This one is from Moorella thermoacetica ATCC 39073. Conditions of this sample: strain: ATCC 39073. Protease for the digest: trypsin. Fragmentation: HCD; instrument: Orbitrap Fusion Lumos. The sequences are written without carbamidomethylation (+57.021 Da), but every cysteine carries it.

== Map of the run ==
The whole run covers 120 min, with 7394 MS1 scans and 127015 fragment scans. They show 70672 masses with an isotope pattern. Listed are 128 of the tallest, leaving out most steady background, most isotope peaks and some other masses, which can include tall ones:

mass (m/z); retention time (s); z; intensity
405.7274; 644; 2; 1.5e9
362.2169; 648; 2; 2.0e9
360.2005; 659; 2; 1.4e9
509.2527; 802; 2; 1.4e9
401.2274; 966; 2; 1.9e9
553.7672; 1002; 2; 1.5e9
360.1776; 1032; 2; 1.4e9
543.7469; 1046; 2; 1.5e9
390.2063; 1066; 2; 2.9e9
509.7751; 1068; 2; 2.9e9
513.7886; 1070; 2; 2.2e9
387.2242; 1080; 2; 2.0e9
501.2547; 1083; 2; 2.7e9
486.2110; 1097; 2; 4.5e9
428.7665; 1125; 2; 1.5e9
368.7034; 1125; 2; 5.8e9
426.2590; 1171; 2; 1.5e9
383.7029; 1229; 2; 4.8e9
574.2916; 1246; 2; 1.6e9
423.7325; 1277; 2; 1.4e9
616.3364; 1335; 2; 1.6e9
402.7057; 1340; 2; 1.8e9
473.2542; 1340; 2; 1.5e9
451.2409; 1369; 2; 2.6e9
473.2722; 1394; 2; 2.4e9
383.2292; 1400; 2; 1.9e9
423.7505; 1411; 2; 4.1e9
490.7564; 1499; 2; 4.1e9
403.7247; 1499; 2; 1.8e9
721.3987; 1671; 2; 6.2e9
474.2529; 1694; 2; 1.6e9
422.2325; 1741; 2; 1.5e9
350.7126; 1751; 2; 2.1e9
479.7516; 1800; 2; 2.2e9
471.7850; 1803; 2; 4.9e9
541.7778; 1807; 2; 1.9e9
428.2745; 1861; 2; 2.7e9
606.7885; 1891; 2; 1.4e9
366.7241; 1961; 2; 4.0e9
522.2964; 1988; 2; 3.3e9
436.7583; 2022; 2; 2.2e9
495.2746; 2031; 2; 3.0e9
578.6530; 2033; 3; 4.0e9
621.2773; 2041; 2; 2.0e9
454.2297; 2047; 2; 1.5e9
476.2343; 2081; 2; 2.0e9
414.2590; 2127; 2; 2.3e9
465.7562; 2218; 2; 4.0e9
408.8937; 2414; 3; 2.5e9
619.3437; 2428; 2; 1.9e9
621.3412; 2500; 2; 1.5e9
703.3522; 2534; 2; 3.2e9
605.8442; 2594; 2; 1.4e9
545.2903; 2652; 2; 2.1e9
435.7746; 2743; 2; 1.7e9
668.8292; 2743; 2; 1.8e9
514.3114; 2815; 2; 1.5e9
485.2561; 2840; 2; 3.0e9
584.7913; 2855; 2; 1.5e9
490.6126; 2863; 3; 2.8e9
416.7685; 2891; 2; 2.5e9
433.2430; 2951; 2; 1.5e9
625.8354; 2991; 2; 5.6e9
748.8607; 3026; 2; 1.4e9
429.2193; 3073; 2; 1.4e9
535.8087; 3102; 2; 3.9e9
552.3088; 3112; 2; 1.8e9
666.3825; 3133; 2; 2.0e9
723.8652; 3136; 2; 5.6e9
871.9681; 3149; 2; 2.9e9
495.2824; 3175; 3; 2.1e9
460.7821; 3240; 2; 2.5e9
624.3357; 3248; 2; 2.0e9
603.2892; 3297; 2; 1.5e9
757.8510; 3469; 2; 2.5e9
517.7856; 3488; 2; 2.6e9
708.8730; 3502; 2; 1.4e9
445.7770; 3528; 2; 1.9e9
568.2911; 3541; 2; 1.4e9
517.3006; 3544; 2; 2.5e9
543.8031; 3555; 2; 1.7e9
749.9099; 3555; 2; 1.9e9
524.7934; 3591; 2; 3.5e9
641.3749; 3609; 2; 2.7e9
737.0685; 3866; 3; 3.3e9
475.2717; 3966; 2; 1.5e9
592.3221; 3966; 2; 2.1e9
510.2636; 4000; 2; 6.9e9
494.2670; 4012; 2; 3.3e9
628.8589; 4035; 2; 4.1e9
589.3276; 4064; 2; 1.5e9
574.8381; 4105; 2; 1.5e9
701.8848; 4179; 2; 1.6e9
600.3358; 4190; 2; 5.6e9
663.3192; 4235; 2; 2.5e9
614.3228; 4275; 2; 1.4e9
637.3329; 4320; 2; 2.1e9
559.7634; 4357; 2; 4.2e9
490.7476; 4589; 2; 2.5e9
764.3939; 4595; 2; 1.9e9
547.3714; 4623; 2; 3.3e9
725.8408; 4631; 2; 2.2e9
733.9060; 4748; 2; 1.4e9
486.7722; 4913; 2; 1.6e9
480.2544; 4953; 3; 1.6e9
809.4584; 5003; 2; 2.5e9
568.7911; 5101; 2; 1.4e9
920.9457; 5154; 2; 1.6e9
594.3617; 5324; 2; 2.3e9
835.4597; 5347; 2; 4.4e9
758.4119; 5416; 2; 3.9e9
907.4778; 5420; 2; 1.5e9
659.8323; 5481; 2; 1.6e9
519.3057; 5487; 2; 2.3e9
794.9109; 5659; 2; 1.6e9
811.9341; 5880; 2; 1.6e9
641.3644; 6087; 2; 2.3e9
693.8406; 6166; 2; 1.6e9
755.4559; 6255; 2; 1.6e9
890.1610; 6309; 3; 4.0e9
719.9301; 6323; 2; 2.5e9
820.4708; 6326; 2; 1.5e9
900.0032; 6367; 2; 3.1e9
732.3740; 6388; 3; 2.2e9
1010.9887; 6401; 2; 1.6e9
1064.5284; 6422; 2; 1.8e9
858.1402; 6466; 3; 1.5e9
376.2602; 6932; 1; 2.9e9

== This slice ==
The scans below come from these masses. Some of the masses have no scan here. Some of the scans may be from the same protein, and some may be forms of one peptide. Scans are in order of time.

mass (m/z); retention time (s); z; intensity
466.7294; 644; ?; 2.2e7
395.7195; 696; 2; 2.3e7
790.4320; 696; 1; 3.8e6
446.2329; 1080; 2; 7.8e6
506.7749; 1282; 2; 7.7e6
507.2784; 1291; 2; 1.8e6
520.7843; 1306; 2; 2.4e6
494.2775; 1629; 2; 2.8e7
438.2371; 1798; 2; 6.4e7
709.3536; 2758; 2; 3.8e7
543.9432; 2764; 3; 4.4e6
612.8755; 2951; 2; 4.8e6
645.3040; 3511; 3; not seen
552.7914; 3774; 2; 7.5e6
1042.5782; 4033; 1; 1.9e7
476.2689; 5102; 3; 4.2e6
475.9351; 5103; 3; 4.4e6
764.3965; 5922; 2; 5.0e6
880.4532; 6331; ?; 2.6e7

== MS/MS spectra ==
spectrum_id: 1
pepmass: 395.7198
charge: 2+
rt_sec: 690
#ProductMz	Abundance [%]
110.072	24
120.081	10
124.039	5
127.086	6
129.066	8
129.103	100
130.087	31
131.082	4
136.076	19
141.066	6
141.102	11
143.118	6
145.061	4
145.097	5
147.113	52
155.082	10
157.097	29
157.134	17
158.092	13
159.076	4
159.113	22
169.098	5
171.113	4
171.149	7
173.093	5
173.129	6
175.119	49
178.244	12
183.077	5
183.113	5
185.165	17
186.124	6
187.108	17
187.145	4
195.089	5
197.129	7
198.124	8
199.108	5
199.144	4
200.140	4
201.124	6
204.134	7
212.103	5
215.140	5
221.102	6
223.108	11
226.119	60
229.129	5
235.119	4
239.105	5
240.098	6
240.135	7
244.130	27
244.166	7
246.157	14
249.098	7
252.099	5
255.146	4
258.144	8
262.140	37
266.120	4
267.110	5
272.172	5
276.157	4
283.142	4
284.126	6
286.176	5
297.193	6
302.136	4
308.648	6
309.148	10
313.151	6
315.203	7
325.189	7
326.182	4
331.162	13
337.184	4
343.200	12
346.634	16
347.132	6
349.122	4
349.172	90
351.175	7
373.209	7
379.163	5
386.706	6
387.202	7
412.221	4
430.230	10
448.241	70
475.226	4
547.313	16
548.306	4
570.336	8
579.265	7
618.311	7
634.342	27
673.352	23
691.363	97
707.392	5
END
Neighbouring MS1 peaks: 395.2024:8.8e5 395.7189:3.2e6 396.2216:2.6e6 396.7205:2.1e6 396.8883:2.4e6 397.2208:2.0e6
Fragment annotation:
y1 +K	147.113
y2 +D	262.140
y3 +S	349.172
y4 +V	448.241
y5 +V	547.313
y6 +S	634.342
y7 +G	691.363
b2 +VG	157.097
b3 +S	244.130
b4 +V	343.200
y1-NH3	130.087
y3-H2O	331.162
y4-H2O	430.230
y7-H2O	673.352
y7-H2O++	337.184
b3-H2O	226.119
b4-H2O	325.189
a2	129.103
a4	315.203
p-NH3++	387.202
int. GS	145.061
int. SV-CO	159.113
int. SV-H2O	169.098
int. VV-CO	171.149
int. SV	187.108
int. VV	199.144
int. VSD-H2O	284.126
int. SVV	286.176
int. VSD	302.136
int. SVVS	373.209
Candidate: VGSVVSDK (0.99)
Protein: Small ribosomal subunit protein uS17 (rpsQ, Q2RFQ6)

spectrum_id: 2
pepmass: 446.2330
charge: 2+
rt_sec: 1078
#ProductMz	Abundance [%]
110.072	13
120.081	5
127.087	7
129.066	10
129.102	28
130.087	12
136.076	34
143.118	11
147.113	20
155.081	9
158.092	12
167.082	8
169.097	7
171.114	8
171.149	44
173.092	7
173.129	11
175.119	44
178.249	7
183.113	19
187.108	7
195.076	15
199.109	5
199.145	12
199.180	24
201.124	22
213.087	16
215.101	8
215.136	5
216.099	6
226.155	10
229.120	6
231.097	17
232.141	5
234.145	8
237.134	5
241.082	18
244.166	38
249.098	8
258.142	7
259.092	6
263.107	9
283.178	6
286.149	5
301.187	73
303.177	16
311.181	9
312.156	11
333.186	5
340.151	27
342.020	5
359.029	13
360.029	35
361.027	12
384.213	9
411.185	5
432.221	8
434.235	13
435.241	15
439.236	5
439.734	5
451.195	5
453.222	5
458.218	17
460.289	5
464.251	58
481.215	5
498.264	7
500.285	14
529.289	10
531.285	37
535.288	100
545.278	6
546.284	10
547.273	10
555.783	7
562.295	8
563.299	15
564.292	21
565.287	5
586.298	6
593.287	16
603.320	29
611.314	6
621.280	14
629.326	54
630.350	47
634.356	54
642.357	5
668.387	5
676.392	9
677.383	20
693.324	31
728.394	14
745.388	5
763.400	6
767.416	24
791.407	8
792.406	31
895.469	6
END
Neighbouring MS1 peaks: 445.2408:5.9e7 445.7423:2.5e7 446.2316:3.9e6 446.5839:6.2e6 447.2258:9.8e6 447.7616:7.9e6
Fragment annotation:
y1 +R	175.119
y3 +M[Oxidation]E	451.195
y4 +I	564.292
y5 +E	693.324
y6 +V	792.406
b2 +VV	199.145
y1-NH3	158.092
y2-H2O	286.149
y4-CH4SO	500.285
y5-CH4SO	629.326
y6-CH4SO	728.394
a2	171.149
Candidate: VVEIM[Oxidation]ER (0.90)
Protein: Small ribosomal subunit protein uS17 (rpsQ, Q2RFQ6)
Another precursor seems to contribute: EEVAYGPK, 2+, precursor 446.73. Ions: y1 147.113, y2 244.166, b2 259.092, y3 301.187, y4 464.251, y5 535.288, y6 634.356, y7 763.400

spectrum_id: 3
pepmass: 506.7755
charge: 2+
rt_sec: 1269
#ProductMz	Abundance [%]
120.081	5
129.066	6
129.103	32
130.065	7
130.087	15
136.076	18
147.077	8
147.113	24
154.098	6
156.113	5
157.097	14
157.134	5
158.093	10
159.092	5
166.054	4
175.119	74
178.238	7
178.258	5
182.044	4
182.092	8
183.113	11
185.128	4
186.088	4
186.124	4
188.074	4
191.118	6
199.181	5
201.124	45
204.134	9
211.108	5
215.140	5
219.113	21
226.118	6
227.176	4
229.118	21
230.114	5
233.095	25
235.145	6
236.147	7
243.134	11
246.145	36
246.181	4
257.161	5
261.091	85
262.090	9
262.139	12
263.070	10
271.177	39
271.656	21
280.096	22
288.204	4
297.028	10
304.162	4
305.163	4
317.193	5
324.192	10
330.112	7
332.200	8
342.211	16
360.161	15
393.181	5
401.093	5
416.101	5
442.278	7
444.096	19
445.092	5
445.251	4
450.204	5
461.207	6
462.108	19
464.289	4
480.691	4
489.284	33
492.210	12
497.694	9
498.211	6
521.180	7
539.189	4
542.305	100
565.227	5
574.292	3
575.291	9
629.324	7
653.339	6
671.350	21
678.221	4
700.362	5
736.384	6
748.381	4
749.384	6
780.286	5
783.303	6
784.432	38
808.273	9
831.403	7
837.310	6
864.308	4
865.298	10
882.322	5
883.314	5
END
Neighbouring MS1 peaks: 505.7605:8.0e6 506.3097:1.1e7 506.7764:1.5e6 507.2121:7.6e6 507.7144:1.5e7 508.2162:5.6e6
Fragment annotation:
y1 +R	175.119
y3 +AA	317.193
y4 +Q	445.251
y5 +P	542.305
y5++	271.656
y6 +E	671.350
y7 +L	784.432
b2 +EV	229.118
y1-NH3	158.093
y6-H2O	653.339
b2-H2O	211.108
b3-H2O	324.192
b7-H2O	749.384
a2	201.124
Candidate: EVLEPQAAR (0.99)
Protein: Transcriptional regulator, GntR family (Moth_1310, Q2RIW6)

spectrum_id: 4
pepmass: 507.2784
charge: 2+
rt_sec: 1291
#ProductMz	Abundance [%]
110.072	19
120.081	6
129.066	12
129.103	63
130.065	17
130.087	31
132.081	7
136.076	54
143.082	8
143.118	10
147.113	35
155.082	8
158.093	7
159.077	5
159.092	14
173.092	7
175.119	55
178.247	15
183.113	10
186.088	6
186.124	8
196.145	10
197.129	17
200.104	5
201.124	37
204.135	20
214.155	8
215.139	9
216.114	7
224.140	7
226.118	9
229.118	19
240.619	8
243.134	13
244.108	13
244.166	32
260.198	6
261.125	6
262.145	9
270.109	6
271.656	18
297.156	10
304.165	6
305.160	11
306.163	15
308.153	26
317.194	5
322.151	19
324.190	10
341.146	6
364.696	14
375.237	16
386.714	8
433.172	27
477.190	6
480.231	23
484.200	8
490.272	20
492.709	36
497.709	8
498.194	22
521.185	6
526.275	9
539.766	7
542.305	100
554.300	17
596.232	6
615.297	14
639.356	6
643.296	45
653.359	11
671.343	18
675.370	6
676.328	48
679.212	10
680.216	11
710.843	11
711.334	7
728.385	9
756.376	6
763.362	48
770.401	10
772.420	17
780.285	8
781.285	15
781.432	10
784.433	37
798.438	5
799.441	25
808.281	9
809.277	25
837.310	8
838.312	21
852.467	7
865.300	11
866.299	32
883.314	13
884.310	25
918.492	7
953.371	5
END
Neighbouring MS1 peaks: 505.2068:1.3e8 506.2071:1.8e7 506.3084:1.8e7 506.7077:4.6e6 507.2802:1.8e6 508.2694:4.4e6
Fragment annotation:
y1 +R	175.119
y3 +AA	317.194
y5 +PQ	542.305
y5++	271.656
y6 +E	671.343
y7 +L	784.433
b2 +EV	229.118
y1-NH3	158.093
b3-H2O	324.190
a2	201.124
Candidate: EVLEPQAAR selected as M+1 (0.98)
Protein: Transcriptional regulator, GntR family (Moth_1310, Q2RIW6)

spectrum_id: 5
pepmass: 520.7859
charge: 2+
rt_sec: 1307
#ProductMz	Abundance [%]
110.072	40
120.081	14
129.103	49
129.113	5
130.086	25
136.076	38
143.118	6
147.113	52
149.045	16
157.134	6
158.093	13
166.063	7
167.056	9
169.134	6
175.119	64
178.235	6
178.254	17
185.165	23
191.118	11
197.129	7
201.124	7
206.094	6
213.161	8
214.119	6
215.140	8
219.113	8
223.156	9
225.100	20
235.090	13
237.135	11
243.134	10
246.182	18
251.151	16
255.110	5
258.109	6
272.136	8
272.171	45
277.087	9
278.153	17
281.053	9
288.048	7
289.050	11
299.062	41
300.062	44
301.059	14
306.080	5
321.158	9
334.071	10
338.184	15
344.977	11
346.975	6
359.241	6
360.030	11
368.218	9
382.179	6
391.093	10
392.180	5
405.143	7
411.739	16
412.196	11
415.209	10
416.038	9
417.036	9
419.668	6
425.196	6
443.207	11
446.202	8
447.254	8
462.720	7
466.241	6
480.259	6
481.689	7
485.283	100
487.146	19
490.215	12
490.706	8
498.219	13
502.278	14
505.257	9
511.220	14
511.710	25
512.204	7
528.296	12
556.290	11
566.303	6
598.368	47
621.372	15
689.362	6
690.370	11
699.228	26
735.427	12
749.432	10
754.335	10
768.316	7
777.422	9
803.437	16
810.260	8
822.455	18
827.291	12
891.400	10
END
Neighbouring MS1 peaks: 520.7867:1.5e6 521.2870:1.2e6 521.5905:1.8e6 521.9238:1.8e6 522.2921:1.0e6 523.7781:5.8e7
Fragment annotation:
y1 +R	175.119
y4 +PVN	485.283
y5 +L	598.368
y6 +H	735.427
y6++	368.218
y7 +S	822.455
y8++ +A	447.254
b2 +FA	219.113
b4 +SH	443.207
b5 +L	556.290
y1-NH3	158.093
y2-NH3	272.136
b4-H2O	425.196
a2	191.118
a3	278.153
a4	415.209
a5	528.296
int. SHL	338.184
H immonium	110.072
F immonium	120.081
R immonium	129.113
Candidate: FASHLPVNR (0.99)
Protein: Transcriptional regulator, GntR family (Moth_1310, Q2RIW6)

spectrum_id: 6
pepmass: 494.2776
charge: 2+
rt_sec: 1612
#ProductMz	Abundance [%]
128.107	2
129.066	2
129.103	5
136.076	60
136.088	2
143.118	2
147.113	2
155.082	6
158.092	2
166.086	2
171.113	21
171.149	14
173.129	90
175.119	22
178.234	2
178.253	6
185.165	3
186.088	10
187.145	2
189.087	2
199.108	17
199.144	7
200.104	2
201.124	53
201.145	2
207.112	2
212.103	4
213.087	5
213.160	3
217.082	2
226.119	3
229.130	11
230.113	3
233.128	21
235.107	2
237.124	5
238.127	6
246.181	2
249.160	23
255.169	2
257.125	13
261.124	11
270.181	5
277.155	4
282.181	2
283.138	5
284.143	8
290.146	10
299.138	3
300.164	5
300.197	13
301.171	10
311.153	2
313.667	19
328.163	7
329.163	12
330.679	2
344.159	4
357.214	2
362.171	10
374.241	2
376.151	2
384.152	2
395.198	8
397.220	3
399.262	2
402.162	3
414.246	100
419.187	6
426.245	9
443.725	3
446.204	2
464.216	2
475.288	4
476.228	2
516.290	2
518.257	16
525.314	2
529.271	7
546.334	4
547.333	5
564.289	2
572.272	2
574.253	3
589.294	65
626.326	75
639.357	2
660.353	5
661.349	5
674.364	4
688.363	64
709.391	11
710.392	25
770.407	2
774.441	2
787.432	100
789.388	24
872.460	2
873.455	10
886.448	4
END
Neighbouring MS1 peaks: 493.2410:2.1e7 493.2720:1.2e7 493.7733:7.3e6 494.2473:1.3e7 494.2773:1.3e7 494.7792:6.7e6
Fragment annotation:
y1 +R	175.119
y2 +D	290.146
y3 +E	419.187
y4 +V	518.257
y5 +A	589.294
y6 +V	688.363
y7 +V	787.432
b2 +TV	201.124
b4 +VV	399.262
y1-NH3	158.092
y3-NH3	402.162
y5-NH3	572.272
y7-NH3	770.407
b3-H2O	282.181
a2	173.129
int. VVA	270.181
Candidate: TVVVAVEDR (0.99)
Protein: Small ribosomal subunit protein uS17 (rpsQ, Q2RFQ6)
Another precursor seems to contribute: TPYPDPAAR, 2+, precursor 494.25. Ions: b2 199.108, b3 362.171, y4 414.246, y5 529.271, b5 574.253, y6 626.326, y7 789.388, y8 886.448

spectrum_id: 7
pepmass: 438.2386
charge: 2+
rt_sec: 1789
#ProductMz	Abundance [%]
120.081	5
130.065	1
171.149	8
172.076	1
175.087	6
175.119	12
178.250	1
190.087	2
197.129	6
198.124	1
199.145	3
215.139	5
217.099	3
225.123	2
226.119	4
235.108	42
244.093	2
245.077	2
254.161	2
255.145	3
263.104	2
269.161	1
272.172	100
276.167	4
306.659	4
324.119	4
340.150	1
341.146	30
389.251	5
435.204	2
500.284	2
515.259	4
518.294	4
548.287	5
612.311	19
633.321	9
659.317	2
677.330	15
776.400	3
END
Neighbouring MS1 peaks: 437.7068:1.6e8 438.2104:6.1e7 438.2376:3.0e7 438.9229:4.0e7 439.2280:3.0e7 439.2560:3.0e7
Against scan 2, the neutral mass is about 15.99 Da lighter. Shared peaks include scan 2's b2 and y1. Shifted by that mass: scan 2's y3 to 435.204, y5 to 677.330, y6 to 776.400.
Fragment annotation:
y1 +R	175.119
y3 +ME	435.204
y4 +I	548.287
y5 +E	677.330
y6 +V	776.400
b2 +VV	199.145
y5-H2O	659.317
a2	171.149
Candidate: VVEIMER (0.99)
Protein: Small ribosomal subunit protein uS17 (rpsQ, Q2RFQ6)

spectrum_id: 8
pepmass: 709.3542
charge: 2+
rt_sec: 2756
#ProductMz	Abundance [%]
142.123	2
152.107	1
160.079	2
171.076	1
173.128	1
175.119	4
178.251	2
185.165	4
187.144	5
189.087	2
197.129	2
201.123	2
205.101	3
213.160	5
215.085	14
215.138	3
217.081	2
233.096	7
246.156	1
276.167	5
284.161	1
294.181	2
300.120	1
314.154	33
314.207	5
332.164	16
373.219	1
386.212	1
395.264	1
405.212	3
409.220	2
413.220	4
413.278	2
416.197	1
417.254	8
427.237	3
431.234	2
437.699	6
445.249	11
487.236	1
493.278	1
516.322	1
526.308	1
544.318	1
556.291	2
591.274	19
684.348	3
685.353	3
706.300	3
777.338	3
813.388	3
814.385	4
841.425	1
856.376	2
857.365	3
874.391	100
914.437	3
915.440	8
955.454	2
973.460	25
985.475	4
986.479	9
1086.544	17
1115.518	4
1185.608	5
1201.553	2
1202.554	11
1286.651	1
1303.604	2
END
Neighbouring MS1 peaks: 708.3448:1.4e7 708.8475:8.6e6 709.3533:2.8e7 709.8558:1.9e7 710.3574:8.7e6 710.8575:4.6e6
Fragment annotation:
y1 +R	175.119
y6	706.300
y7 +A	777.338
y8 +P	874.391
y8++	437.699
y10 +VI	1086.544
b3 +[Acetyl]-FAA	332.164
b4 +V	431.234
b5 +I	544.318
b9	986.479
b10 +E	1115.518
y8-H2O	856.376
y8-NH3	857.365
b3-H2O	314.154
b4-H2O	413.220
b5-H2O	526.308
a5	516.322
int. VI-CO	185.165
int. VI	213.160
Candidate: [Acetyl]-FAAVIPACNEAGR (0.90)
Protein: Glycosyl transferase, family 2 (Moth_0055, Q2RME5)
Another precursor seems to contribute: LTSEATEQFYAR, 2+, precursor 708.34. Ions: y2 246.156, y3 409.220, y4 556.291, y5 684.348, y10 1201.553

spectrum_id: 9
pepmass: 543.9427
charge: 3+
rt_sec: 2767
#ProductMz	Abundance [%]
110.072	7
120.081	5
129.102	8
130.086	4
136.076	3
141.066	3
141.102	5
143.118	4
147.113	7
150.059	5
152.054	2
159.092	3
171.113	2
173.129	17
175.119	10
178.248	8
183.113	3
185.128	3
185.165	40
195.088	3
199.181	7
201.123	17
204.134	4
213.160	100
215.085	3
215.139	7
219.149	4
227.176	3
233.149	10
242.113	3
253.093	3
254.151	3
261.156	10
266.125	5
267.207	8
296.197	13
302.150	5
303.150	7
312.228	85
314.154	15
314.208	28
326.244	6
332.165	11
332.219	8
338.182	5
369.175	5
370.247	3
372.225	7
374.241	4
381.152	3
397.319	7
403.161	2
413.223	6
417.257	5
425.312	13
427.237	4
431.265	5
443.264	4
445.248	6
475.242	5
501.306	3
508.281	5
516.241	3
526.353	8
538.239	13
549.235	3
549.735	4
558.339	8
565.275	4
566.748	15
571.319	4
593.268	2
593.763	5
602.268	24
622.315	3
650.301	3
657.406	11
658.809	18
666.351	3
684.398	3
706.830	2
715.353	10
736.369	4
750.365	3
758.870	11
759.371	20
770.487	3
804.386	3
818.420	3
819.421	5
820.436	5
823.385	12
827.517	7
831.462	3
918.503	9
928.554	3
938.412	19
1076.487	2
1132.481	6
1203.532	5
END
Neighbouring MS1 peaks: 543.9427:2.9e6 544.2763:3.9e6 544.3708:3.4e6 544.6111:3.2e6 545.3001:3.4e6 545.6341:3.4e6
Fragment annotation:
y1 +R	175.119
y2 +Y	338.182
y3 +H	475.242
y4 +F	622.315
y6 +SN	823.385
y7 +D	938.412
y8++ +H	538.239
y9++ +G	566.748
y10 +A	1203.532
y10++	602.268
y11++ +L	658.809
y12++ +L	715.353
y13++ +S	758.870
b2 +LS	201.123
b3 +L	314.208
y10-H2O++	593.268
y11-NH3++	650.301
b2-H2O	183.113
b3-H2O	296.197
a2	173.129
int. AGH	266.125
int. AGHD	381.152
H immonium	110.072
F immonium	120.081
Y immonium	136.076
y13++ isotope	759.371
Candidate: LSLLAGHDSNFHYR (0.99)
Protein: Transcriptional regulator, GntR family (Moth_1310, Q2RIW6)

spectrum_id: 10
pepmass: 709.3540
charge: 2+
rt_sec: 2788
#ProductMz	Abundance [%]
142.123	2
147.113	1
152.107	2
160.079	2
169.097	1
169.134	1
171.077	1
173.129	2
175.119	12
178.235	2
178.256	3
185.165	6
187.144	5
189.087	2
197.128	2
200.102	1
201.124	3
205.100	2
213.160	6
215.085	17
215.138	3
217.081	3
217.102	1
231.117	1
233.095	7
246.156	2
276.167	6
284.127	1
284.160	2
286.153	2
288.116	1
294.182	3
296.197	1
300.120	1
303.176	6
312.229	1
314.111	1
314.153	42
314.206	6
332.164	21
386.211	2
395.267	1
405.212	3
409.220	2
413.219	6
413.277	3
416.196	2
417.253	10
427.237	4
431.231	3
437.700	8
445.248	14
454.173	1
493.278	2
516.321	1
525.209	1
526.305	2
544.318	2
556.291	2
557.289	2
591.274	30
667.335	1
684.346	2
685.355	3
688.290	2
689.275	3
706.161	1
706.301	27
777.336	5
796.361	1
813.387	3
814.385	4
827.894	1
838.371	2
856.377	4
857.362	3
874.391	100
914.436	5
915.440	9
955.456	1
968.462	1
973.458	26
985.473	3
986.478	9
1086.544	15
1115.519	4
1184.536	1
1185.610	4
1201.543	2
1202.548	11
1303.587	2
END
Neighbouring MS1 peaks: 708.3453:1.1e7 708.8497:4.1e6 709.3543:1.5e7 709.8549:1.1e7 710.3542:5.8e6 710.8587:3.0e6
Same precursor as scan 8. The peaks in common include scan 8's b9, b10, y1, y6, y7, y8, y8++ and y10.
Fragment annotation:
y1 +R	175.119
y3 +AG	303.176
y6 +CNE	706.301
y7 +A	777.336
y8 +P	874.391
y8++	437.700
y10 +VI	1086.544
b3 +[Acetyl]-FAA	332.164
b4 +V	431.231
b5 +I	544.318
b9	986.478
b10 +E	1115.519
y3-NH3	286.153
y6-H2O	688.290
y6-NH3	689.275
y8-H2O	856.377
y8-NH3	857.362
b3-H2O	314.153
b4-H2O	413.219
b5-H2O	526.305
b9-H2O	968.462
a5	516.321
int. PA	169.097
int. VI-CO	185.165
int. VI	213.160
Candidate: [Acetyl]-FAAVIPACNEAGR (0.90)
Protein: Glycosyl transferase, family 2 (Moth_0055, Q2RME5)

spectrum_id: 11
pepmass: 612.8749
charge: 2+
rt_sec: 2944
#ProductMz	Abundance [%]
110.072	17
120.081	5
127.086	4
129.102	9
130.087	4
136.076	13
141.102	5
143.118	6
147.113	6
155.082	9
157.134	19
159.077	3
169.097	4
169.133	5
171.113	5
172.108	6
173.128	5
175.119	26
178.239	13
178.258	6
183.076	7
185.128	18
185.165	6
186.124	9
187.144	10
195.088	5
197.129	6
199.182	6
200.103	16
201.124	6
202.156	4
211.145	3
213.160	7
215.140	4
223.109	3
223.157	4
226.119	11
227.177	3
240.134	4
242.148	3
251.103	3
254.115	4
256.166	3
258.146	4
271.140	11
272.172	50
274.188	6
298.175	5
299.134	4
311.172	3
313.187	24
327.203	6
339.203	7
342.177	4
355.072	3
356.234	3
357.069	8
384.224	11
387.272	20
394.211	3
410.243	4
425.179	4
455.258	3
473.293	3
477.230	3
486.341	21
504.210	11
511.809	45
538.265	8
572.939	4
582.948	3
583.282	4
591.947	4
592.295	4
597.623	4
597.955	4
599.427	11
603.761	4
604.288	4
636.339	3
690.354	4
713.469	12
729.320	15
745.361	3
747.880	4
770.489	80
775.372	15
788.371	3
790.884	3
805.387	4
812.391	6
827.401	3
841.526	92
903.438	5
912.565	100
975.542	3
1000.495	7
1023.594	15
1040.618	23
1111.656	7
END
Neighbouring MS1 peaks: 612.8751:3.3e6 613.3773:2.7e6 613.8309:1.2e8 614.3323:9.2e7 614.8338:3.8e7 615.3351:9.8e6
Fragment annotation:
y1 +R	175.119
y2 +V	274.188
y3 +L	387.272
y4 +V	486.341
y5 +I	599.427
y6 +N	713.469
y7 +G	770.489
y8 +A	841.526
y9 +A	912.565
y10 +Q	1040.618
y11 +A	1111.656
b2 +LA	185.128
b3 +Q	313.187
b4 +A	384.224
b5 +A	455.258
y10-NH3	1023.594
a2	157.134
int. AQ-CO	172.108
int. IV-CO	185.165
int. AQ	200.103
int. IV	213.160
int. AQA	271.140
int. NIV	327.203
int. AQAA	342.177
Candidate: LAQAAGNIVLVR (0.99)
Protein: Transcriptional regulator, GntR family (Moth_1310, Q2RIW6)

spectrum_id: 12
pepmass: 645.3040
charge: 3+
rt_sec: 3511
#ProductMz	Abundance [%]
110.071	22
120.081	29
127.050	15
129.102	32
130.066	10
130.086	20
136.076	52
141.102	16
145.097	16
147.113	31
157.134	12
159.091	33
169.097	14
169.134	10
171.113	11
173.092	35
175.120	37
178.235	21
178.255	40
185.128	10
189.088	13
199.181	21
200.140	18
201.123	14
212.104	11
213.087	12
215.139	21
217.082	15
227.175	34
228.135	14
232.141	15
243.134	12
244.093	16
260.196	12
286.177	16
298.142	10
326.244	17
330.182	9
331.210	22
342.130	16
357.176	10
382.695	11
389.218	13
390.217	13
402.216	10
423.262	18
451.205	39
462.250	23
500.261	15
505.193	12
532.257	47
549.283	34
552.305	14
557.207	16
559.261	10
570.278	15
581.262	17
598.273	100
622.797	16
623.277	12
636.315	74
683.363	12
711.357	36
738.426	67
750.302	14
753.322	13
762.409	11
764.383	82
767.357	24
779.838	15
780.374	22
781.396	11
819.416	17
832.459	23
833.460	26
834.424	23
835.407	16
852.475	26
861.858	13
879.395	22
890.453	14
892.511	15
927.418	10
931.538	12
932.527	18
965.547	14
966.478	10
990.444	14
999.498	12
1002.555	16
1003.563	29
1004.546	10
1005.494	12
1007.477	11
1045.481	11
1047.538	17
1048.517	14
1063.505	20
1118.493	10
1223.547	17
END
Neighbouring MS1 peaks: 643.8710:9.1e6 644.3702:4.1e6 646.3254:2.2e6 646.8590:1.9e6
Fragment annotation:
y1 +K	147.113
y2 +L	260.196
y3 +Y	423.262
y4 +E	552.305
y6 +PD	764.383
y6++	382.695
y8 +QD	1007.477
y10 +SE	1223.547
b5	451.205
b6 +F	598.273
b7 +I	711.357
y1-H2O	129.102
y1-NH3	130.086
y8-NH3	990.444
y9-H2O	1118.493
b8-H2O	780.374
a6	570.278
a7	683.363
int. PDE	342.130
int. GAFI	389.218
int. PDEY	505.193
H immonium	110.071
F immonium	120.081
Y immonium	136.076
Candidate: HGQGAFISEQDPDEYLK (0.99)
Protein: Transcriptional regulator, GntR family (Moth_1310, Q2RIW6)

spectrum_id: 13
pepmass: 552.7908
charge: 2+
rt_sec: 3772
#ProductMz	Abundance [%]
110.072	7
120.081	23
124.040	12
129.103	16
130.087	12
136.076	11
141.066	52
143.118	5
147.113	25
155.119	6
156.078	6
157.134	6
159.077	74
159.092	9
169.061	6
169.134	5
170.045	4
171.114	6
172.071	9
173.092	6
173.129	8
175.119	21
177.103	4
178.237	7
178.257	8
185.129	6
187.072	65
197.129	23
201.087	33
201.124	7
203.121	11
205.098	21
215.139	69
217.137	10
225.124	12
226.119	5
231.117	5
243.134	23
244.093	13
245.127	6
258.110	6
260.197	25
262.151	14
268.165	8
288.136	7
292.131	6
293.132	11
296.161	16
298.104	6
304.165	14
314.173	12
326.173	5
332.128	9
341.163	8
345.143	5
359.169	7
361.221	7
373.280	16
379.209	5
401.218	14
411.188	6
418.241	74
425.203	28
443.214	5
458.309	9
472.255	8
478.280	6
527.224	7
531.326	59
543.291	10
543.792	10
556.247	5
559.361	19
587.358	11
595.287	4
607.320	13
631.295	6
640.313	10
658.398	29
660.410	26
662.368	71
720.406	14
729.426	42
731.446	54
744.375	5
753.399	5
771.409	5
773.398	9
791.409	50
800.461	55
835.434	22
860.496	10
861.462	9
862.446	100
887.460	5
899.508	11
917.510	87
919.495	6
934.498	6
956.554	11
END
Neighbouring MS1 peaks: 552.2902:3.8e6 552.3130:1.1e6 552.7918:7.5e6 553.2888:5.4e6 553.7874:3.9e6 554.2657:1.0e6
Fragment annotation:
y1 +R	175.119
y2 +S	262.151
y3 +V	361.221
y4 +G	418.241
y5 +L	531.326
y6 +M	662.368
y7 +E	791.409
y8 +A	862.446
b2 +EL	243.134
b3 +A	314.173
b4 +E	443.214
y2-NH3	245.127
y4-NH3	401.218
y7-H2O	773.398
b2-H2O	225.124
b3-H2O	296.161
b4-H2O	425.203
b5-H2O	556.247
a2	215.139
int. AEM	332.128
Candidate: ELAEMLGVSR (0.99)
Protein: Transcriptional regulator, GntR family (Moth_1310, Q2RIW6)
Another precursor seems to contribute: FGVAAAELAVR, 2+, precursor 552.31. Ions: b2 205.098, b3 304.165, y4 458.309, y7 729.426, y8 800.461, y10 956.554

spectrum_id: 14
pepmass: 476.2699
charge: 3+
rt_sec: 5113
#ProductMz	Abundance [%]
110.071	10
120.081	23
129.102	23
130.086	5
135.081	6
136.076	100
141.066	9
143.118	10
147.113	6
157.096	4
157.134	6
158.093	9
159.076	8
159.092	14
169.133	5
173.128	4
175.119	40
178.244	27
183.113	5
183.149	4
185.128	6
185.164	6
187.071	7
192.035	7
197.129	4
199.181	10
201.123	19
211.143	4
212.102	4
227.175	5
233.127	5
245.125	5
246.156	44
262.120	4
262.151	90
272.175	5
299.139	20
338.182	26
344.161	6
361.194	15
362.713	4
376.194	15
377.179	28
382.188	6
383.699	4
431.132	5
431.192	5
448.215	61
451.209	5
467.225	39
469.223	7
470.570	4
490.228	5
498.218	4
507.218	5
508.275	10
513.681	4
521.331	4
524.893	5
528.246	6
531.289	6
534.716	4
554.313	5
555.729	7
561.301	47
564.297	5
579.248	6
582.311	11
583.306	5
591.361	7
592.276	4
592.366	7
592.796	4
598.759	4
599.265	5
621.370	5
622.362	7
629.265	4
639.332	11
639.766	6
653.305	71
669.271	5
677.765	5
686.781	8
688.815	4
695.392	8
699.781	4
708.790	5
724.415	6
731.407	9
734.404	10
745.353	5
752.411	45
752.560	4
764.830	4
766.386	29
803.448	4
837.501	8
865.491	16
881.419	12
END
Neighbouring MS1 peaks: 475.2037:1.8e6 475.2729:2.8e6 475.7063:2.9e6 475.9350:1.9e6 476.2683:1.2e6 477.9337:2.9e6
Fragment annotation:
y1 +R	175.119
y2 +S	262.151
y3 +D	377.179
y4 +A	448.215
y5 +L	561.301
y7 +GL	731.407
b3 +LMH	382.188
b4 +S	469.223
b5 +L	582.311
b6 +L	695.392
b7 +G	752.411
b8 +L	865.491
y1-NH3	158.093
y2-NH3	245.125
y4-NH3	431.192
b4-H2O	451.209
b5-H2O	564.297
b7-H2O	734.404
a5	554.313
a7	724.415
a8	837.501
int. HSL	338.182
H immonium	110.071
Candidate: LMHSLLGLLADSR selected as M+1 (0.99)
Protein: Transcriptional regulator, GntR family (Moth_1310, Q2RIW6)

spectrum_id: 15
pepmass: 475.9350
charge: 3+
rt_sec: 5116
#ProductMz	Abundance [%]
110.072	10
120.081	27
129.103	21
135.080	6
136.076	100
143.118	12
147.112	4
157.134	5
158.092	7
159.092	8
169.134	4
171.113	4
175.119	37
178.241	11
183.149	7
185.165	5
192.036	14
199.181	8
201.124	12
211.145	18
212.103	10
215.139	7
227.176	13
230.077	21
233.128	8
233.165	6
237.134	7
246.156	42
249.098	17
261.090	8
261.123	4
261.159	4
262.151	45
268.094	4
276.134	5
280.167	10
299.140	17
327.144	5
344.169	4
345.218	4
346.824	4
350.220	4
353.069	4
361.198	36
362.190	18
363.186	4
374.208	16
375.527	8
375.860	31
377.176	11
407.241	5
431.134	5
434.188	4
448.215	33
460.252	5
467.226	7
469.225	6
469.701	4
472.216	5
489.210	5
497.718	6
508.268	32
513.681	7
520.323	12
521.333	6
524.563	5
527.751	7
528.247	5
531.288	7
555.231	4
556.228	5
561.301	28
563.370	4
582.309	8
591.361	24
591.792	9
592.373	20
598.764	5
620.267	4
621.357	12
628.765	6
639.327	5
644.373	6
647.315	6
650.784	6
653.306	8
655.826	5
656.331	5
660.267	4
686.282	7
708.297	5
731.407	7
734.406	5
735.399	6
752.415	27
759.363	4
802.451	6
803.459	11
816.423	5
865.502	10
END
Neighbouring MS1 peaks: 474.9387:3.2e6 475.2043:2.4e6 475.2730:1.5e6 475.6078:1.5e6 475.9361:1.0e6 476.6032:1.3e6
Fragment annotation:
y1 +R	175.119
y2 +S	262.151
y3 +D	377.176
y4 +A	448.215
y5 +L	561.301
y7 +GL	731.407
b4	469.225
b5 +L	582.309
b7 +LG	752.415
b8 +L	865.502
y1-NH3	158.092
b7-H2O	734.406
H immonium	110.072
Candidate: LMHSLLGLLADSR (0.99)
Protein: Transcriptional regulator, GntR family (Moth_1310, Q2RIW6)
Another precursor seems to contribute: GLVHLAPNLFWR, 3+, precursor 474.94. Ions: b2 171.113, y2 361.198, b4 407.241, y3 508.268, b5 520.323, b6 591.361, y4 621.357, y5 735.399

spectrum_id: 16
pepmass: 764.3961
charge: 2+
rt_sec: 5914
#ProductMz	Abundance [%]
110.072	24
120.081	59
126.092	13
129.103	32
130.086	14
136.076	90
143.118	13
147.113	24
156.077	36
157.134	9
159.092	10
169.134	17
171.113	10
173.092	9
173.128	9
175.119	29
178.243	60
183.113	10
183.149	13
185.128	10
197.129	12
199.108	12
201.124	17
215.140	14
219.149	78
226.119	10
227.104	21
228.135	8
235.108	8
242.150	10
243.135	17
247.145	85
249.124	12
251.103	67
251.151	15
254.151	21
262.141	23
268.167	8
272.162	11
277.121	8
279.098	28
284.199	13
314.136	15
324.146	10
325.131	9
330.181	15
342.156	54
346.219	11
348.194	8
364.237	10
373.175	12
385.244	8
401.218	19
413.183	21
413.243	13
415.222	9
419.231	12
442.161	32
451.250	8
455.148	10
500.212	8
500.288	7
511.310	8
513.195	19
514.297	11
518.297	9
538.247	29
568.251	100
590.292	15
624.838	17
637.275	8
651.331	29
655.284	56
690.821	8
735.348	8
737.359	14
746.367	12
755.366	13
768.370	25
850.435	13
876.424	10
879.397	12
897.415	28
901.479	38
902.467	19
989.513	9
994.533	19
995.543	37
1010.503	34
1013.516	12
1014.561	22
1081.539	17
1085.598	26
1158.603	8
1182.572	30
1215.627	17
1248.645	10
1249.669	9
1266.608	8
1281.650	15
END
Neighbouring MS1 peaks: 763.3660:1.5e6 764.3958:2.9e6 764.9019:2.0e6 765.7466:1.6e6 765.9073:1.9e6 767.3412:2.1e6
Fragment annotation: no ion series assigned
Candidate: no peptide assigned
Seems to contain ions of: DYYALHLLFEDK, 2+, precursor 763.88. Ions: y1 147.113, y2 262.141, b2 279.098, b3 442.161, b4 513.195, y4 538.247, y5 651.331, b7 876.424, y7 901.479, b8 989.513, y8 1014.561, y9 1085.598

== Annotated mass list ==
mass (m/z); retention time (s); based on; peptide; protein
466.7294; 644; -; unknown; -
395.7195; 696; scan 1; VGSVVSDK; rpsQ
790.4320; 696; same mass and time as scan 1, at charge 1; VGSVVSDK; rpsQ
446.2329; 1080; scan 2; VVEIM[Oxidation]ER; rpsQ
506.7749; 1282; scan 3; EVLEPQAAR; Transcriptional regulator, GntR family (Q2RIW6)
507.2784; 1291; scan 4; EVLEPQAAR selected as M+1; Transcriptional regulator, GntR family (Q2RIW6)
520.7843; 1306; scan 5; FASHLPVNR; Transcriptional regulator, GntR family (Q2RIW6)
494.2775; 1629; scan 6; TVVVAVEDR; rpsQ
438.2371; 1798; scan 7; VVEIMER; rpsQ
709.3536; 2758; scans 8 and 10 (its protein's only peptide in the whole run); [Acetyl]-FAAVIPACNEAGR; Glycosyl transferase, family 2 (Q2RME5) (rests on one peptide)
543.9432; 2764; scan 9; LSLLAGHDSNFHYR; Transcriptional regulator, GntR family (Q2RIW6)
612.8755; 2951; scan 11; LAQAAGNIVLVR; Transcriptional regulator, GntR family (Q2RIW6)
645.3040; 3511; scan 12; HGQGAFISEQDPDEYLK; Transcriptional regulator, GntR family (Q2RIW6)
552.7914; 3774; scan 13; ELAEMLGVSR; Transcriptional regulator, GntR family (Q2RIW6)
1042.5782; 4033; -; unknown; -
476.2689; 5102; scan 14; LMHSLLGLLADSR selected as M+1; Transcriptional regulator, GntR family (Q2RIW6)
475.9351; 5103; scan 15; LMHSLLGLLADSR; Transcriptional regulator, GntR family (Q2RIW6)
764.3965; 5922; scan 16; unknown; -
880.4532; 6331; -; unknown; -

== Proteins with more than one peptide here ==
- Scans 1, 2, 6 and 7: 3 peptides of Small ribosomal subunit protein uS17 (rpsQ, Q2RFQ6). These scans cover residues 10-17, 21-29 and 76-82 of its 84 residues.
- Scans 3, 4, 5, 9, 11, 12, 13, 14 and 15: 7 peptides of Transcriptional regulator, GntR family (Moth_1310, Q2RIW6). These scans cover residues 50-59, 79-95, 97-105, 116-124 and 157-195 of its 249 residues.